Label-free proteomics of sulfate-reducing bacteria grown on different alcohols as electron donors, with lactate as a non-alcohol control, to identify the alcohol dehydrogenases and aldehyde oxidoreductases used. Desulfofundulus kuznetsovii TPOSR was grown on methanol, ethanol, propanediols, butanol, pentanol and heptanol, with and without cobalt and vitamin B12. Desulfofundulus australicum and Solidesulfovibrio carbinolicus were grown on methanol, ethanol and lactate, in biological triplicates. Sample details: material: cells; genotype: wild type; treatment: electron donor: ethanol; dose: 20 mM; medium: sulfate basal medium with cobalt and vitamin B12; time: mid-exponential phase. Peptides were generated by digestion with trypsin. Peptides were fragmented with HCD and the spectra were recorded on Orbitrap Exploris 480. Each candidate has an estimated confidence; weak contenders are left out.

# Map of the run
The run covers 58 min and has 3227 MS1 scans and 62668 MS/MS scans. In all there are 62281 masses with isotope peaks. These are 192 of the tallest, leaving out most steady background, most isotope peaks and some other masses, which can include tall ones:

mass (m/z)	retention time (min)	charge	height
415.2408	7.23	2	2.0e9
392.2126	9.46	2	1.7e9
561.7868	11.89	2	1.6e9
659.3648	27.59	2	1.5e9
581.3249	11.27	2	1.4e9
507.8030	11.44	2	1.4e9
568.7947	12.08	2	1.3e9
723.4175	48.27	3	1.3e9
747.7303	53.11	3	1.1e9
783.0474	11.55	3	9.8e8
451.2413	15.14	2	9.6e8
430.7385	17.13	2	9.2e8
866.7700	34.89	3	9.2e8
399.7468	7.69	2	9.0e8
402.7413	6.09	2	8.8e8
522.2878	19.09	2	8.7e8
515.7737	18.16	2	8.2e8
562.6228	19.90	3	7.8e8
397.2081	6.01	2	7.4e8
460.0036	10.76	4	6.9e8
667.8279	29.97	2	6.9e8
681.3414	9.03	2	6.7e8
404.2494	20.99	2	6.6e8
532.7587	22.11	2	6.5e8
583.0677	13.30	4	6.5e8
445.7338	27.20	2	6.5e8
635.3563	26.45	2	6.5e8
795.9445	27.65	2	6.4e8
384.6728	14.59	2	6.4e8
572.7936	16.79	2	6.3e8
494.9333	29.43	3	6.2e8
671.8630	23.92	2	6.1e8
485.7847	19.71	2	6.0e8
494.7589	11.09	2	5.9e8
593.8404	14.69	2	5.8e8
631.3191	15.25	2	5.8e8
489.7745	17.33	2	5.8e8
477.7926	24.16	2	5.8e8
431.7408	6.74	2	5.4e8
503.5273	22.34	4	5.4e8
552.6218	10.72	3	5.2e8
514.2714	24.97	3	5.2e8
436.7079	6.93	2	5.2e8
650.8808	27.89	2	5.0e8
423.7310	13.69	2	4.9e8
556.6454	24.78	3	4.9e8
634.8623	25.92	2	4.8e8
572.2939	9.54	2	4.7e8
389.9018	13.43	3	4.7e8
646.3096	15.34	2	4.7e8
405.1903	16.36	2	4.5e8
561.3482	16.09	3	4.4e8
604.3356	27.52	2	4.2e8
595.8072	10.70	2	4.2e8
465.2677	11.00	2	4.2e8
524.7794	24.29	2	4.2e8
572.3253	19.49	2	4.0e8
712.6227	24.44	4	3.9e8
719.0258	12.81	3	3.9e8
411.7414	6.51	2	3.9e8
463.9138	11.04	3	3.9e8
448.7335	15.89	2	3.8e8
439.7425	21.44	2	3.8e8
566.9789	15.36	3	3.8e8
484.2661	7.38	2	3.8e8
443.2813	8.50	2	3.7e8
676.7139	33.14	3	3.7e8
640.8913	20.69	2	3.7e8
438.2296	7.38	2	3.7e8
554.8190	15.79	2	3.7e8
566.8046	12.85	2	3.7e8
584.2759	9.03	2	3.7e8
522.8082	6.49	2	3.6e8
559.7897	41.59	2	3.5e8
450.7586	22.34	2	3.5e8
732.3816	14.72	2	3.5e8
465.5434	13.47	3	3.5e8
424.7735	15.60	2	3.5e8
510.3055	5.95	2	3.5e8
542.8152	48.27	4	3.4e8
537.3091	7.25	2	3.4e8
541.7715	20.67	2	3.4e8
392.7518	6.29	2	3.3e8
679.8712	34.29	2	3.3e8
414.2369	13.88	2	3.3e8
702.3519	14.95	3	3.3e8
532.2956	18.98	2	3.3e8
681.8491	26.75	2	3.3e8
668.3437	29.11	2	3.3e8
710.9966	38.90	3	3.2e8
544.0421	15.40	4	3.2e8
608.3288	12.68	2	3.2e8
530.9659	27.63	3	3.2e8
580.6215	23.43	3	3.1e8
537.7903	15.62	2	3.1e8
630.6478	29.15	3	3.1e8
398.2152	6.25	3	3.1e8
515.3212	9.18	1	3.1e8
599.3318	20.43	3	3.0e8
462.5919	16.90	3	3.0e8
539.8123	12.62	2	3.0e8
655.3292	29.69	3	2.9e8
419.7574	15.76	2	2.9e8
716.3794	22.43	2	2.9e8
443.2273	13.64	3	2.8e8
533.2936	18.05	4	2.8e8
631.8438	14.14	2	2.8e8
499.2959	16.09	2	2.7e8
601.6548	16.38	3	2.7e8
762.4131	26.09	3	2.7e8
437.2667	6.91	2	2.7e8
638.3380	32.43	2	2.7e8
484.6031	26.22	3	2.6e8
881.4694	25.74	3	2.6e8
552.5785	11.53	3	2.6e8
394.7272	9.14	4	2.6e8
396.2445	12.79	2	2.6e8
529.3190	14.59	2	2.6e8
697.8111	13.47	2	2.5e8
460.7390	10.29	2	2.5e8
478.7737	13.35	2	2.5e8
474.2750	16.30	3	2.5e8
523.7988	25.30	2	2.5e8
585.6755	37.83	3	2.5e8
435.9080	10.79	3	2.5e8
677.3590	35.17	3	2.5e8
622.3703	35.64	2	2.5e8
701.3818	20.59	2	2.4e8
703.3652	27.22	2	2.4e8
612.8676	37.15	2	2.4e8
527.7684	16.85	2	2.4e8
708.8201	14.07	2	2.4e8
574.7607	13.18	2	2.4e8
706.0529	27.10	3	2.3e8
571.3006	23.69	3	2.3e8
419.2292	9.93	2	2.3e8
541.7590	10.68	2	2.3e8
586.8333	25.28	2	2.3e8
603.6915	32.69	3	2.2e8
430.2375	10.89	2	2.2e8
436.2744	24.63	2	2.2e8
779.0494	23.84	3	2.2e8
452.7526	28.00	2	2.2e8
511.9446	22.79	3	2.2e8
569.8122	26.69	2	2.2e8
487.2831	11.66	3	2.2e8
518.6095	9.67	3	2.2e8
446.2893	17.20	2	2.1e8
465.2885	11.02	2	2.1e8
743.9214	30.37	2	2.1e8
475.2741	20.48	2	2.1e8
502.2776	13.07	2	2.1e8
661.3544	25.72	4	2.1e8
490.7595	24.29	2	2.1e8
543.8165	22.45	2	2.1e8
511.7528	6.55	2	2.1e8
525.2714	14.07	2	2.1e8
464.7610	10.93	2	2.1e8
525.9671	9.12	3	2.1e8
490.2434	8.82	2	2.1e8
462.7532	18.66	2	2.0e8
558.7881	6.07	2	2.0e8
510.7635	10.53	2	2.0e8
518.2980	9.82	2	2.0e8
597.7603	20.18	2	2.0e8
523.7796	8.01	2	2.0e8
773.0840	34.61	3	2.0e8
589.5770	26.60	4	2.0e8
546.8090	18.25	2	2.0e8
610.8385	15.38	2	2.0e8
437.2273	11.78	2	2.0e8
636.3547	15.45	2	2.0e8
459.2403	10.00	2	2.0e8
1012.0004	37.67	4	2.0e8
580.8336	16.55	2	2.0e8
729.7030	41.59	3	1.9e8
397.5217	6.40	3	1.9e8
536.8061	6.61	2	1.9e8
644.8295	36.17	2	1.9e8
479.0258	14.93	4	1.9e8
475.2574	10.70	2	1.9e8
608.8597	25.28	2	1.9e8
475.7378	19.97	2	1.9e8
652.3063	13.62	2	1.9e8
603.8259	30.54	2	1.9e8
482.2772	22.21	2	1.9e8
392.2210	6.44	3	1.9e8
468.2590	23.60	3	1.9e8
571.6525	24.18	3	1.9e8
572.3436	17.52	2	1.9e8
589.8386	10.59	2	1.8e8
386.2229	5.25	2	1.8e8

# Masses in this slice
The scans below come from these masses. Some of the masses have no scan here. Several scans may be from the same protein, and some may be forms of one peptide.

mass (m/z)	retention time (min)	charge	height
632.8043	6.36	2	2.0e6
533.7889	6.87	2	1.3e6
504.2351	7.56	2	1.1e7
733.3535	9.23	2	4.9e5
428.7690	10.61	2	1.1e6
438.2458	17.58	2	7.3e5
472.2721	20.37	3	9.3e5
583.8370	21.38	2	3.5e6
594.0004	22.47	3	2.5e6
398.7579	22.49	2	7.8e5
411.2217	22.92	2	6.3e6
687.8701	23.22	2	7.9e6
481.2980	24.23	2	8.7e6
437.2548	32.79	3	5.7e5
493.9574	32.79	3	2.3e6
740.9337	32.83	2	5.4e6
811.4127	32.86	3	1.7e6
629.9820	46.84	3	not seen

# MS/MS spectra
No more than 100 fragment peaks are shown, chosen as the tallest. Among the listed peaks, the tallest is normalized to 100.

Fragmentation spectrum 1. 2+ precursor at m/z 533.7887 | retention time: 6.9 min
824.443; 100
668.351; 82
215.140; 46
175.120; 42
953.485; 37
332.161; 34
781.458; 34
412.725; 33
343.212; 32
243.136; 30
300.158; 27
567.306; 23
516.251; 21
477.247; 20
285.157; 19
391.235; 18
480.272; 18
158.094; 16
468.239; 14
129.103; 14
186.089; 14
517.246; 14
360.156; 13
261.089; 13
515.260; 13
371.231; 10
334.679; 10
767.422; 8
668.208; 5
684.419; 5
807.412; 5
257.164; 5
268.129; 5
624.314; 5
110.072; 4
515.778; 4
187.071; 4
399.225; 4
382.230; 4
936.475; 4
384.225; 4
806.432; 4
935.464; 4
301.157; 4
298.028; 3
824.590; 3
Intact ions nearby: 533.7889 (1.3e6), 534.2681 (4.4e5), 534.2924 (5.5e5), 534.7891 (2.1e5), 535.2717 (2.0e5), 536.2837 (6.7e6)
Ion assignments: 175.120 y(1) | 343.212 y(3) | 480.272 y(4) | 567.306 y(5) | 668.351 y(6) | 334.679 y(6) 2+ | 767.422 y(7) | 824.443 y(8) | 412.725 y(8) 2+ | 953.485 y(9) | 477.247 y(9) 2+ | 243.136 b(2) | 300.158 b(3) | 399.225 b(4) | 158.094 y(1)-NH3 | 806.432 y(8)-H2O | 807.412 y(8)-NH3 | 468.239 y(9)-H2O 2+ | 215.140 a(2) | 371.231 a(4) | 187.071 internal-EG | 110.072 H immonium
What it could be:
1) IEGVTSHPAR, 0.99
From: Phosphoribosylglycinamide synthetase (C3Y92_20380, A0A4P6HQM1, Solidesulfovibrio carbinolicus)

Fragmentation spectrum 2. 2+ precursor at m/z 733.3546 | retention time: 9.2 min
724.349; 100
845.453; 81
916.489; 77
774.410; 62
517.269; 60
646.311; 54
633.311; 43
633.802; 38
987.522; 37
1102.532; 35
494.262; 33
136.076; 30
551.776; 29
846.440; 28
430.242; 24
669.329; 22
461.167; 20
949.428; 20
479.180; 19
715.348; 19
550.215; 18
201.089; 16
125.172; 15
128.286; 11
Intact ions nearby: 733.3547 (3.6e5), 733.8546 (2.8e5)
Ion assignments: 430.242 y(4) | 517.269 y(5) | 646.311 y(6) | 774.410 y(7) | 845.453 y(8) | 916.489 y(9) | 987.522 y(10) | 494.262 y(10) 2+ | 1102.532 y(11) | 551.776 y(11) 2+ | 633.311 y(12) 2+ | 201.089 b(2) | 479.180 b(4) | 550.215 b(5) | 949.428 b(9) | 461.167 b(4)-H2O | 724.349 precursor-H2O 2+ | 136.076 Y immonium
What it could be:
1) EAYDAAAKESPTGR, 0.99
From: Phosphoribosylglycinamide synthetase (C3Y92_20380, A0A4P6HQM1, Solidesulfovibrio carbinolicus)

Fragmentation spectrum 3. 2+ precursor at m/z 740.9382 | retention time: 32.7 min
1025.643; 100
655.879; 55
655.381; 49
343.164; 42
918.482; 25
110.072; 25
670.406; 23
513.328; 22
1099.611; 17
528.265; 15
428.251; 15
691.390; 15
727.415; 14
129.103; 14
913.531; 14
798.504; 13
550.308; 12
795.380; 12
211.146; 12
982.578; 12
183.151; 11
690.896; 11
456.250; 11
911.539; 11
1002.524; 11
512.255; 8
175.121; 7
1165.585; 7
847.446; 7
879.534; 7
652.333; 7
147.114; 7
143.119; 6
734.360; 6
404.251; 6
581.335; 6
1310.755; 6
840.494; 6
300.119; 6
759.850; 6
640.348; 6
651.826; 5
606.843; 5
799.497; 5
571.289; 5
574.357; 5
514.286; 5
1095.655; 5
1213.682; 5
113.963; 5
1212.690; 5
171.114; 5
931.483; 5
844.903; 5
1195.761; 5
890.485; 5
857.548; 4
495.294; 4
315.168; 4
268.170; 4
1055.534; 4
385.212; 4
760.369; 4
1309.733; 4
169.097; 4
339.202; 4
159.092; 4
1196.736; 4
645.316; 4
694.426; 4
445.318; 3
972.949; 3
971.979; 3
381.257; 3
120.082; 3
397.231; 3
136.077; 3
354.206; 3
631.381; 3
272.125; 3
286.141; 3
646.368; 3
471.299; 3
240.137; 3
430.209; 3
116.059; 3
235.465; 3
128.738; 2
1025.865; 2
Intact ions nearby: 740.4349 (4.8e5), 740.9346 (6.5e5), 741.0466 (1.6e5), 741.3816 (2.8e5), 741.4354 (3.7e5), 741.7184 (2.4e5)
Ion assignments: 175.121 y(1) | 670.406 y(5) | 798.504 y(6) | 913.531 y(7) | 1099.611 y(8) | 550.308 y(8) 2+ | 1212.690 y(9) | 606.843 y(9) 2+ | 1309.733 y(10) | 655.381 y(10) 2+ | 690.896 y(11) 2+ | 171.114 b(2) | 268.170 b(3) | 381.257 b(4) | 646.368 y(10)-H2O 2+ | 890.485 b(8)-NH3 | 143.119 a(2) | 430.209 internal-WDK | 512.255 internal-PLWD | 640.348 internal-PLWDK | 159.092 W immonium | 655.879 y(10) 2+ M+1
What it could be:
1) VAPLWDKPWLVR at M+1, 0.90
From: Uncharacterized protein (C3Y92_08900, A0A4P6HKZ7, Solidesulfovibrio carbinolicus)

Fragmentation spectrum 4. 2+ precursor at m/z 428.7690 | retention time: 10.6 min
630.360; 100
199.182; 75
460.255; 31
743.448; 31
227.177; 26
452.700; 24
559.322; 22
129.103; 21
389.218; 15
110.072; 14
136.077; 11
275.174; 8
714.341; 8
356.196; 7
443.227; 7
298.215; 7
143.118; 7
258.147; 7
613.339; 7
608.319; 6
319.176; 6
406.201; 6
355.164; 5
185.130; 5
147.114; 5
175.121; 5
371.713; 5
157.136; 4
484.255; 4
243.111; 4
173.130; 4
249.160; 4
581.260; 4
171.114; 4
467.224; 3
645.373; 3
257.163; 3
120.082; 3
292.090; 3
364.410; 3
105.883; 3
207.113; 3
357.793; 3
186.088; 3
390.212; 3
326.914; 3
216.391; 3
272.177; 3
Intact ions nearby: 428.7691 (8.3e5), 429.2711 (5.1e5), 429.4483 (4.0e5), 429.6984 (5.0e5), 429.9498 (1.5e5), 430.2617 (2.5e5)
Ion assignments: 147.114 y(1) | 275.174 y(2) | 389.218 y(3) | 460.255 y(4) | 559.322 y(5) | 630.360 y(6) | 743.448 y(7) | 227.177 b(2) | 298.215 b(3) | 129.103 y(1)-H2O | 257.163 y(2)-H2O | 258.147 y(2)-NH3 | 443.227 y(4)-NH3 | 613.339 y(6)-NH3 | 199.182 a(2) | 143.118 internal-AV-CO | 157.136 internal-LA-CO | 171.114 internal-AV | 185.130 internal-LA | 186.088 internal-AN | 243.111 internal-NQ | 356.196 internal-AVAN
What it could be:
1) ILAVANQK, 0.99
From: ParA family protein (C3Y92_05195, A0A4P6HZ63, Solidesulfovibrio carbinolicus)

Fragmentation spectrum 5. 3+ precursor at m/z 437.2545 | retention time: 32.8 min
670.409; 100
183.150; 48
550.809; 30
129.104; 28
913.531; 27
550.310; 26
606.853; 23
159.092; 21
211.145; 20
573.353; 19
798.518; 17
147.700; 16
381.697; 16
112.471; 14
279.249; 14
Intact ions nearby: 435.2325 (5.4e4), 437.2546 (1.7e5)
Ion assignments: 573.353 y(4) | 670.409 y(5) | 913.531 y(7) | 550.310 y(8) 2+ | 606.853 y(9) 2+ | 211.145 b(2) | 183.150 a(2) | 159.092 W immonium | 550.809 y(8) 2+ M+1
What it could be:
1) PLWDKPWLVR, 0.99
From: Uncharacterized protein (C3Y92_08900, A0A4P6HKZ7, Solidesulfovibrio carbinolicus)

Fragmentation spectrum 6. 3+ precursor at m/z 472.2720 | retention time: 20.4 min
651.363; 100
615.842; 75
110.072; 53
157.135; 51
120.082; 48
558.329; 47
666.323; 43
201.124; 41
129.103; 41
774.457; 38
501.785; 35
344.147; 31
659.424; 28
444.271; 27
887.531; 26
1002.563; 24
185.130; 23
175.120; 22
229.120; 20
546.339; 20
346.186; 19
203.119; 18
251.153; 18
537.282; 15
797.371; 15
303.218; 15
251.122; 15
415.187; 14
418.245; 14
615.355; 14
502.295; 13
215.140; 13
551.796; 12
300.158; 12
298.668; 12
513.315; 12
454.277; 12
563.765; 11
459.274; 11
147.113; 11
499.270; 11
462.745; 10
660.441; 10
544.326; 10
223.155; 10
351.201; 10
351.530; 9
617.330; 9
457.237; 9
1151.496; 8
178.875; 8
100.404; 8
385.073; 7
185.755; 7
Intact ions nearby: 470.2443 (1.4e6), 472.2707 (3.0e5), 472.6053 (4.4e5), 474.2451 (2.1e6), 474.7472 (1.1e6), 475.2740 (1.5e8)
Ion assignments: 147.113 y(1) | 303.218 y(2) | 418.245 y(3) | 546.339 y(4) | 659.424 y(5) | 774.457 y(6) | 887.531 y(7) | 444.271 y(7) 2+ | 1002.563 y(8) | 501.785 y(8) 2+ | 558.329 y(9) 2+ | 615.842 y(10) 2+ | 651.363 y(11) 2+ | 185.130 b(2) | 300.158 b(3) | 129.103 y(1)-H2O | 157.135 a(2) | 201.124 internal-DL-CO | 229.120 internal-DL | 344.147 internal-DLD | 415.187 internal-ADLD | 513.315 internal-LKDR
What it could be:
1) LADLDLDLKDRK, 0.99
From: ParA family protein (C3Y92_05195, A0A4P6HZ63, Solidesulfovibrio carbinolicus)

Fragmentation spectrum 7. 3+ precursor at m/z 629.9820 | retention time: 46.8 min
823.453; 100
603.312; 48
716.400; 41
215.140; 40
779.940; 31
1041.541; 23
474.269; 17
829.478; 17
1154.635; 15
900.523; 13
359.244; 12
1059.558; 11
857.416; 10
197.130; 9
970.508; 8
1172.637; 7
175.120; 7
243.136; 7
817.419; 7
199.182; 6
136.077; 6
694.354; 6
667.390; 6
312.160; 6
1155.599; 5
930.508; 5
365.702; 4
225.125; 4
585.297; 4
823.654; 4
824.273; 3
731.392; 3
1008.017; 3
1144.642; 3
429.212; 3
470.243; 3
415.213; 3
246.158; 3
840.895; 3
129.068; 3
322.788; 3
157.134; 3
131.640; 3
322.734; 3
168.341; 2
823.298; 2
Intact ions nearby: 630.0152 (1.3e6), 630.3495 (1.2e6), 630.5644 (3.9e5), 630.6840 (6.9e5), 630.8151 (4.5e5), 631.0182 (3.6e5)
Ion assignments: none
What it could be: none found

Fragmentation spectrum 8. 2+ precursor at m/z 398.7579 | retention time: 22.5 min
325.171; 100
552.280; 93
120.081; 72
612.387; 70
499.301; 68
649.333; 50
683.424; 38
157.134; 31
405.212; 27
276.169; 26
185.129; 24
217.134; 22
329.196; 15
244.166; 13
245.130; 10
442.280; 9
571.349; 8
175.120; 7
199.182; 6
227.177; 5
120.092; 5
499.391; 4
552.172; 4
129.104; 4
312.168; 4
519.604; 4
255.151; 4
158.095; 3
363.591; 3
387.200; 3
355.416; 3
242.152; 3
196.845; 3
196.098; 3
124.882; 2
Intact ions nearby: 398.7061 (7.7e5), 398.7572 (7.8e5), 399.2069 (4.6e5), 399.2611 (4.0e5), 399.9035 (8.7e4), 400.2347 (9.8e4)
Ion assignments: 175.120 y(1) | 329.196 y(3) | 442.280 y(4) | 499.301 y(5) | 612.387 y(6) | 683.424 y(7) | 185.129 b(2) | 158.095 y(1)-NH3 | 312.168 y(3)-NH3 | 157.134 a(2) | 242.152 internal-ALG
What it could be:
1) LALGIGPR, 0.99
From: PilZ domain-containing protein (C3Y92_14715, A0A4P6HVH9, Solidesulfovibrio carbinolicus)

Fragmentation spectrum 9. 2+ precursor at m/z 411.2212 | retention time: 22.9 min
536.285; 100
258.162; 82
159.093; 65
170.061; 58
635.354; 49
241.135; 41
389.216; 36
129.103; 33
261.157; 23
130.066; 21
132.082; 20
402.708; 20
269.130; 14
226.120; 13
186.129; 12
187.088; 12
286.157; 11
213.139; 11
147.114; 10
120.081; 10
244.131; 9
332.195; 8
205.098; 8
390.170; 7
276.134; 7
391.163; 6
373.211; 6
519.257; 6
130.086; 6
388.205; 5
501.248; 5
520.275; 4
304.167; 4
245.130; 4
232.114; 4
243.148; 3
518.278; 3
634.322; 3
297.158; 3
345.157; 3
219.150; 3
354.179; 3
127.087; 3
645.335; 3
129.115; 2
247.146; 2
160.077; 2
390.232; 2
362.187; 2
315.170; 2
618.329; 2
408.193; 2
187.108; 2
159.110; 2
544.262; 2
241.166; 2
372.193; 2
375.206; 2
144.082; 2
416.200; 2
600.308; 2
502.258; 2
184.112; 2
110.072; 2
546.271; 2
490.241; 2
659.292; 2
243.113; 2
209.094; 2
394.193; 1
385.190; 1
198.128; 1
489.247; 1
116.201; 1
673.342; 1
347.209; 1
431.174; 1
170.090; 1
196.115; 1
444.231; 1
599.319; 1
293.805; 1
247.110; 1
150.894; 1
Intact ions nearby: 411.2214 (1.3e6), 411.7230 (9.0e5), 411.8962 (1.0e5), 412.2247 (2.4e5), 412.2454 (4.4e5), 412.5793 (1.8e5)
Ion assignments: 147.114 y(1) | 261.157 y(2) | 332.195 y(3) | 389.216 y(4) | 536.285 y(5) | 635.354 y(6) | 286.157 b(2) | 129.103 y(1)-H2O | 130.086 y(1)-NH3 | 243.148 y(2)-H2O | 244.131 y(2)-NH3 | 315.170 y(3)-NH3 | 372.193 y(4)-NH3 | 519.257 y(5)-NH3 | 618.329 y(6)-NH3 | 258.162 a(2) | 402.708 precursor-NH3 2+ | 205.098 internal-FG | 219.150 internal-VF-CO | 247.146 internal-VF | 276.134 internal-FGA | 304.167 internal-VFG | 375.206 internal-VFGA | 120.081 F immonium | 159.093 W immonium
What it could be:
1) WVFGANK, 0.99
From: Uncharacterized protein (C3Y92_08900, A0A4P6HKZ7, Solidesulfovibrio carbinolicus)

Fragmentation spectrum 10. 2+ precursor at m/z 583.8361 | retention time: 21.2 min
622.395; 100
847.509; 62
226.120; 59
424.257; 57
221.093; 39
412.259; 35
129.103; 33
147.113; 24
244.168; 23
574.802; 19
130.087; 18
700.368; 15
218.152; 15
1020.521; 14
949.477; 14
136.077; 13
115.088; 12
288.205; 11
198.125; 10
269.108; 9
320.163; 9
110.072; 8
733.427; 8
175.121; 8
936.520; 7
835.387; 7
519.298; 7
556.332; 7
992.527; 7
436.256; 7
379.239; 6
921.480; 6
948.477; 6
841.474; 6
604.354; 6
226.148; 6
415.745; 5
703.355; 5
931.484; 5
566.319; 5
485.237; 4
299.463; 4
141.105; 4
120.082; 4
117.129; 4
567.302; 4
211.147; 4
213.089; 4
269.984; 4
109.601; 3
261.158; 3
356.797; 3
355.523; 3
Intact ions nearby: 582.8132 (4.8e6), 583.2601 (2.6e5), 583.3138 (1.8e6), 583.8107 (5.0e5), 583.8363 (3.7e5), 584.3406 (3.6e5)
Ion assignments: 147.113 y(1) | 244.168 y(2) | 412.259 y(4) | 622.395 y(6) | 847.509 y(8) | 424.257 y(8) 2+ | 221.093 b(2) | 320.163 b(3) | 129.103 y(1)-H2O | 130.087 y(1)-NH3 | 733.427 y(7)-NH3 | 415.745 y(8)-NH3 2+ | 198.125 internal-PQ-CO | 211.147 internal-PL | 226.120 internal-PQ | 379.239 internal-PLPA | 436.256 internal-PQPL | 136.077 Y immonium
What it could be:
1) YGVPQPLPAPK, 0.99
From: Uncharacterized protein (C3Y92_08900, A0A4P6HKZ7, Solidesulfovibrio carbinolicus)

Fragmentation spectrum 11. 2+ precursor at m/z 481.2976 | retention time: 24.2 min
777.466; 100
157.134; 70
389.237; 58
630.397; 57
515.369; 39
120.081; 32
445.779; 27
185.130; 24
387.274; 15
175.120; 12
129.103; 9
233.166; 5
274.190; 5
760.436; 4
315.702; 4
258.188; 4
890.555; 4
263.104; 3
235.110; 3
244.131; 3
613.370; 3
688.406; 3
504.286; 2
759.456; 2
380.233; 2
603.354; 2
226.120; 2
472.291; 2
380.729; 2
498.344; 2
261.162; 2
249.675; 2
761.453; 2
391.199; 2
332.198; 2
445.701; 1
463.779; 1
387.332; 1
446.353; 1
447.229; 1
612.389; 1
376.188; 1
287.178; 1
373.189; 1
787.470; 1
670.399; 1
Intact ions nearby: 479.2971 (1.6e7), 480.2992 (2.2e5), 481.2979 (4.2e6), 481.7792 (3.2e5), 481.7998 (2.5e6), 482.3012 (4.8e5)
Ion assignments: 175.120 y(1) | 274.190 y(2) | 387.274 y(3) | 515.369 y(4) | 258.188 y(4) 2+ | 630.397 y(5) | 315.702 y(5) 2+ | 777.466 y(6) | 389.237 y(6) 2+ | 890.555 y(7) | 445.779 y(7) 2+ | 185.130 b(2) | 332.198 b(3) | 447.229 b(4) | 688.406 b(6) | 787.470 b(7) | 498.344 y(4)-NH3 | 249.675 y(4)-NH3 2+ | 612.389 y(5)-H2O | 613.370 y(5)-NH3 | 759.456 y(6)-H2O | 760.436 y(6)-NH3 | 380.233 y(6)-H2O 2+ | 670.399 b(6)-H2O | 157.134 a(2) | 472.291 precursor-H2O 2+ | 233.166 internal-LF-CO | 235.110 internal-FD-CO | 244.131 internal-DK | 261.162 internal-LF | 263.104 internal-FD | 376.188 internal-LFD | 391.199 internal-FDK | 504.286 internal-LFDK | 120.081 F immonium
What it could be:
1) ALFDKLVR, 0.99
From: Uncharacterized protein (C3Y92_08900, A0A4P6HKZ7, Solidesulfovibrio carbinolicus)

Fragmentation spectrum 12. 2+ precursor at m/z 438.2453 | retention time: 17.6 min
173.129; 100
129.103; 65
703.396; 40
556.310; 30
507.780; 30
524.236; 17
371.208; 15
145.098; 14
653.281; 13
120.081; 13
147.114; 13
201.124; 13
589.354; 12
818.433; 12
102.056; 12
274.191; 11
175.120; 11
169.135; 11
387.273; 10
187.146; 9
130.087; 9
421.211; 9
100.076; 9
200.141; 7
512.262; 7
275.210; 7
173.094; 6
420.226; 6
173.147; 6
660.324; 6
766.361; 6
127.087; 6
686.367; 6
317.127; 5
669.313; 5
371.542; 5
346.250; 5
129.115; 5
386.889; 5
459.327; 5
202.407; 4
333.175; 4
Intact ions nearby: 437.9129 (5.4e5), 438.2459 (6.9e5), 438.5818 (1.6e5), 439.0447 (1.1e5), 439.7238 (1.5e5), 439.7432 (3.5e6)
Ion assignments: none
What it could be: unidentified

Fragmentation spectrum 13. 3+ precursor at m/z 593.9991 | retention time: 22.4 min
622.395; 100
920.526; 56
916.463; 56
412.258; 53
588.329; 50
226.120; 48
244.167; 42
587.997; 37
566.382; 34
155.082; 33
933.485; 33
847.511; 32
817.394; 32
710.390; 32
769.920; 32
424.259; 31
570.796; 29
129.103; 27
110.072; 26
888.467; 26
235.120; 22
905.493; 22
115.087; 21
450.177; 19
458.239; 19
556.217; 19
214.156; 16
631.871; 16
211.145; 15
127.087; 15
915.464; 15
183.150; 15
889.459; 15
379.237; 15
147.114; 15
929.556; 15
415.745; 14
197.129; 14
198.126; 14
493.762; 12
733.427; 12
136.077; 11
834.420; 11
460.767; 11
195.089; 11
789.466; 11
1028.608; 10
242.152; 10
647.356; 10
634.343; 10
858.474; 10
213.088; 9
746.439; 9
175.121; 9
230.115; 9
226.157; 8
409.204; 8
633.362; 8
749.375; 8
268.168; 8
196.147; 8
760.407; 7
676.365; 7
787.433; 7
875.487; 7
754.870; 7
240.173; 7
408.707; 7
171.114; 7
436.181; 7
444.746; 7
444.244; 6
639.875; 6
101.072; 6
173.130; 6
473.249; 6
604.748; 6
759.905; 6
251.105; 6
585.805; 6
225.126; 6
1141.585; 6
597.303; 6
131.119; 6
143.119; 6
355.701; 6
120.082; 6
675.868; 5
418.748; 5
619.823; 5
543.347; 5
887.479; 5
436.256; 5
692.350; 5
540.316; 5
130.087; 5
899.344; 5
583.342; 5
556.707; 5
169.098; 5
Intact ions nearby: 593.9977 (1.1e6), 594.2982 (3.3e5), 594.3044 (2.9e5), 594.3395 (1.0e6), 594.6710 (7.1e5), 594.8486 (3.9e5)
Compared with scan 10, the neutral mass is about 613.32 Da heavier. The peaks in common include that scan's y(1), y(2), y(4), y(6), y(8) and y(8) 2+. Shifted by that mass: scan 10's b(2) to 834.420 (b(7) here), b(3) to 933.485 (b(8) here).
Ion assignments: 147.114 y(1) | 244.167 y(2) | 412.258 y(4) | 622.395 y(6) | 847.511 y(8) | 424.259 y(8) 2+ | 769.920 y(14) 2+ | 242.152 b(2) | 834.420 b(7) | 933.485 b(8) | 129.103 y(1)-H2O | 130.087 y(1)-NH3 | 226.157 y(2)-H2O | 733.427 y(7)-NH3 | 415.745 y(8)-NH3 2+ | 929.556 y(9)-NH3 | 710.390 y(13)-H2O 2+ | 225.126 b(2)-NH3 | 597.303 b(5)-NH3 | 817.394 b(7)-NH3 | 408.707 b(7)-H2O 2+ | 916.463 b(8)-NH3 | 458.239 b(8)-H2O 2+ | 570.796 b(10)-H2O 2+ | 675.868 b(12)-H2O 2+ | 676.365 b(12)-NH3 2+ | 759.905 b(14)-H2O 2+ | 760.407 b(14)-NH3 2+ | 101.072 a(1) | 214.156 a(2) | 905.493 a(8) | 587.997 precursor-H2O 3+ | 588.329 precursor-NH3 3+ | 169.098 internal-PA | 183.150 internal-PL-CO | 197.129 internal-VP | 198.126 internal-PQ-CO | 211.145 internal-PL | 226.120 internal-PQ | 379.237 internal-PLPA | 436.256 internal-PQPL | 136.077 Y immonium
What it could be:
1) QLTDRYGVPQPLPAPK, 0.90
From: Uncharacterized protein (C3Y92_08900, A0A4P6HKZ7, Solidesulfovibrio carbinolicus)

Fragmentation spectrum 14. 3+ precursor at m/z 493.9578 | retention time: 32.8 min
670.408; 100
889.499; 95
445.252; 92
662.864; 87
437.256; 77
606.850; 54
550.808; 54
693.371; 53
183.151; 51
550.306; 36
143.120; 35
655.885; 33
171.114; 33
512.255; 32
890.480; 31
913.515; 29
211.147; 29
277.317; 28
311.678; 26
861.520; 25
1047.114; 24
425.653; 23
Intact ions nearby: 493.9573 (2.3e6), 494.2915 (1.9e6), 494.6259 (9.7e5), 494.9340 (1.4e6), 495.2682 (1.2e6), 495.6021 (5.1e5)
Compared with scan 5, the neutral mass is about 170.11 Da heavier. The two peak together, so the shorter may have broken off the longer in the ion source. Recurring here: scan 5's y(5), y(7), y(8) 2+ and y(9) 2+.
Ion assignments: 670.408 y(5) | 913.515 y(7) | 550.306 y(8) 2+ | 606.850 y(9) 2+ | 437.256 y(10) 3+ | 171.114 b(2) | 889.499 b(8)-H2O | 890.480 b(8)-NH3 | 445.252 b(8)-H2O 2+ | 143.120 a(2) | 183.151 internal-PL-CO | 211.147 internal-PL | 512.255 internal-PLWD
What it could be:
1) VAPLWDKPWLVR, 0.90
From: Uncharacterized protein (C3Y92_08900, A0A4P6HKZ7, Solidesulfovibrio carbinolicus)

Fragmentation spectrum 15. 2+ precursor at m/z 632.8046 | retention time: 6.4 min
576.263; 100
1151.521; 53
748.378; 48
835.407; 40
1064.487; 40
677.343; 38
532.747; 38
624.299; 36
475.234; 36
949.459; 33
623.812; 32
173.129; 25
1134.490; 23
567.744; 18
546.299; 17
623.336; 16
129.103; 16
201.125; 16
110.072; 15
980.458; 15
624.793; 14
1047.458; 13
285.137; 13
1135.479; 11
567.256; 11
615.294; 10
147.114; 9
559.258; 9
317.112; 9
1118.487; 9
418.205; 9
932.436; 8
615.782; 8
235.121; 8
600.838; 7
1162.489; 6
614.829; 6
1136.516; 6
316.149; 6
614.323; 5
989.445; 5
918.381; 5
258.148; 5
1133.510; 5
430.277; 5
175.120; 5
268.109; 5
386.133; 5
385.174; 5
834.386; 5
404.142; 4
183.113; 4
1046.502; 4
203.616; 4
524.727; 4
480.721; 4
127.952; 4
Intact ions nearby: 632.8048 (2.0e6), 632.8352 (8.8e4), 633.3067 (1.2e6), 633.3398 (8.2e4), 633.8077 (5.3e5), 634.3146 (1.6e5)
Ion assignments: 147.114 y(1) | 546.299 y(4) | 677.343 y(5) | 748.378 y(6) | 835.407 y(7) | 418.205 y(7) 2+ | 949.459 y(8) | 475.234 y(8) 2+ | 1064.487 y(9) | 532.747 y(9) 2+ | 1151.521 y(10) | 576.263 y(10) 2+ | 201.125 b(2) | 316.149 b(3) | 989.445 b(9) | 1118.487 b(10) | 129.103 y(1)-H2O | 258.148 y(2)-H2O | 932.436 y(8)-NH3 | 1047.458 y(9)-NH3 | 1133.510 y(10)-H2O | 1134.490 y(10)-NH3 | 567.256 y(10)-H2O 2+ | 567.744 y(10)-NH3 2+ | 183.113 b(2)-H2O | 173.129 a(2) | 624.299 precursor-NH3 2+ | 317.112 internal-SDN | 404.142 internal-SDNS
What it could be:
1) ISDNSAMNREK, 0.99
From: Uncharacterized protein (C3Y92_08900, A0A4P6HKZ7, Solidesulfovibrio carbinolicus)

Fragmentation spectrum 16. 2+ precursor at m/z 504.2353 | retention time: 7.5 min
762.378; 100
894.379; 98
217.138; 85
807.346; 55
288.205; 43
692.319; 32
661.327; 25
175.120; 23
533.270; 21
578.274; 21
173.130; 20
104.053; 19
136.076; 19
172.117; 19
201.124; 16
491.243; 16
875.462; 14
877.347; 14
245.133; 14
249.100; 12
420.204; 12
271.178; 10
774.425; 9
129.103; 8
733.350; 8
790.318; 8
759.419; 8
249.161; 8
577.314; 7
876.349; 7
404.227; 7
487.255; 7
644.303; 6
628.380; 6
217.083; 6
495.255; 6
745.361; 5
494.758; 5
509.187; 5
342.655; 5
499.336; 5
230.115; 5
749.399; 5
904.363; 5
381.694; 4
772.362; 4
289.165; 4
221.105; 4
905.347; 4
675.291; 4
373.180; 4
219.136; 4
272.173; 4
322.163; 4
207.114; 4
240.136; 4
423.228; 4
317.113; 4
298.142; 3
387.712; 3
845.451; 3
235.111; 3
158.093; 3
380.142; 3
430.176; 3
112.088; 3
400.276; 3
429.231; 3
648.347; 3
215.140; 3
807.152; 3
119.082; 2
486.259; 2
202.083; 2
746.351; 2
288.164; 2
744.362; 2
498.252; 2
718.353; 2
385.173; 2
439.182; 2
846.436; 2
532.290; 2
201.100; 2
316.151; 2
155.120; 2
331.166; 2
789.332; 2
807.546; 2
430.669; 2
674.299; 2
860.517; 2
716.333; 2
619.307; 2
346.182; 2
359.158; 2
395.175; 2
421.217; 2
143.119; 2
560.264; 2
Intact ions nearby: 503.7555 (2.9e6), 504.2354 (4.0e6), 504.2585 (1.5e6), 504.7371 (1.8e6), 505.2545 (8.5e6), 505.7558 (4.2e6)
Relative to scan 15, the neutral mass is about 257.14 Da lighter. The peaks in common include scan 15's b(2) and b(3). Shifted by that mass: scan 15's y(4) to 289.165 (y(2) here), y(5) to 420.204 (y(3) here), y(6) to 491.243 (y(4) here), y(7) to 578.274 (y(5) here), y(8) to 692.319 (y(6) here).
Ion assignments: 175.120 y(1) | 289.165 y(2) | 420.204 y(3) | 491.243 y(4) | 578.274 y(5) | 692.319 y(6) | 807.346 y(7) | 894.379 y(8) | 201.124 b(2) | 316.151 b(3) | 158.093 y(1)-NH3 | 560.264 y(5)-H2O | 675.291 y(6)-NH3 | 789.332 y(7)-H2O | 790.318 y(7)-NH3 | 395.175 y(7)-H2O 2+ | 877.347 y(8)-NH3 | 439.182 y(8)-NH3 2+ | 298.142 b(3)-H2O | 173.130 a(2) | 317.113 internal-SDN | 104.053 M immonium | 112.088 R-NH3 immonium
What it could be:
1) ISDNSAMNR, 0.99
From: Uncharacterized protein (C3Y92_08900, A0A4P6HKZ7, Solidesulfovibrio carbinolicus)

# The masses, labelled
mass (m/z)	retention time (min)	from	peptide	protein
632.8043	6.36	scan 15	ISDNSAMNREK	Uncharacterized protein (A0A4P6HKZ7)
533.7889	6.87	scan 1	IEGVTSHPAR	Phosphoribosylglycinamide synthetase (A0A4P6HQM1)
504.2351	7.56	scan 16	ISDNSAMNR	Uncharacterized protein (A0A4P6HKZ7)
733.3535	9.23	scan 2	EAYDAAAKESPTGR	Phosphoribosylglycinamide synthetase (A0A4P6HQM1)
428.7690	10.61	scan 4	ILAVANQK	ParA family protein (A0A4P6HZ63)
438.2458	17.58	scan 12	unknown	-
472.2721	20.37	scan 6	LADLDLDLKDRK	ParA family protein (A0A4P6HZ63)
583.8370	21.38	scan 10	YGVPQPLPAPK	Uncharacterized protein (A0A4P6HKZ7)
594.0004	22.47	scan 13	QLTDRYGVPQPLPAPK	Uncharacterized protein (A0A4P6HKZ7)
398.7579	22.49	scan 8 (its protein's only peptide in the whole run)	LALGIGPR	PilZ domain-containing protein (A0A4P6HVH9) (rests on one peptide)
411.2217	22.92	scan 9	WVFGANK	Uncharacterized protein (A0A4P6HKZ7)
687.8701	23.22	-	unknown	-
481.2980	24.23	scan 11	ALFDKLVR	Uncharacterized protein (A0A4P6HKZ7)
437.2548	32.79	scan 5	PLWDKPWLVR	Uncharacterized protein (A0A4P6HKZ7)
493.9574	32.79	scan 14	VAPLWDKPWLVR	Uncharacterized protein (A0A4P6HKZ7)
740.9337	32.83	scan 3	VAPLWDKPWLVR at M+1	Uncharacterized protein (A0A4P6HKZ7)
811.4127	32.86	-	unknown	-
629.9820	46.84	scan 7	unknown	-

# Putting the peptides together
- Scans 1 and 2: 2 peptides of Phosphoribosylglycinamide synthetase (C3Y92_20380, A0A4P6HQM1, Solidesulfovibrio carbinolicus). These scans cover residues 173-186 and 370-379 of its 412 residues.
- Scans 3, 5, 9, 10, 11, 13, 14, 15 and 16: 8 peptides of Uncharacterized protein (C3Y92_08900, A0A4P6HKZ7, Solidesulfovibrio carbinolicus). These scans cover residues 51-62, 100-123, 132-138 and 164-174 of its 204 residues.
- Scans 4 and 6: 2 peptides of ParA family protein (C3Y92_05195, A0A4P6HZ63, Solidesulfovibrio carbinolicus). These scans cover residues 4-11 and 95-106 of its 254 residues.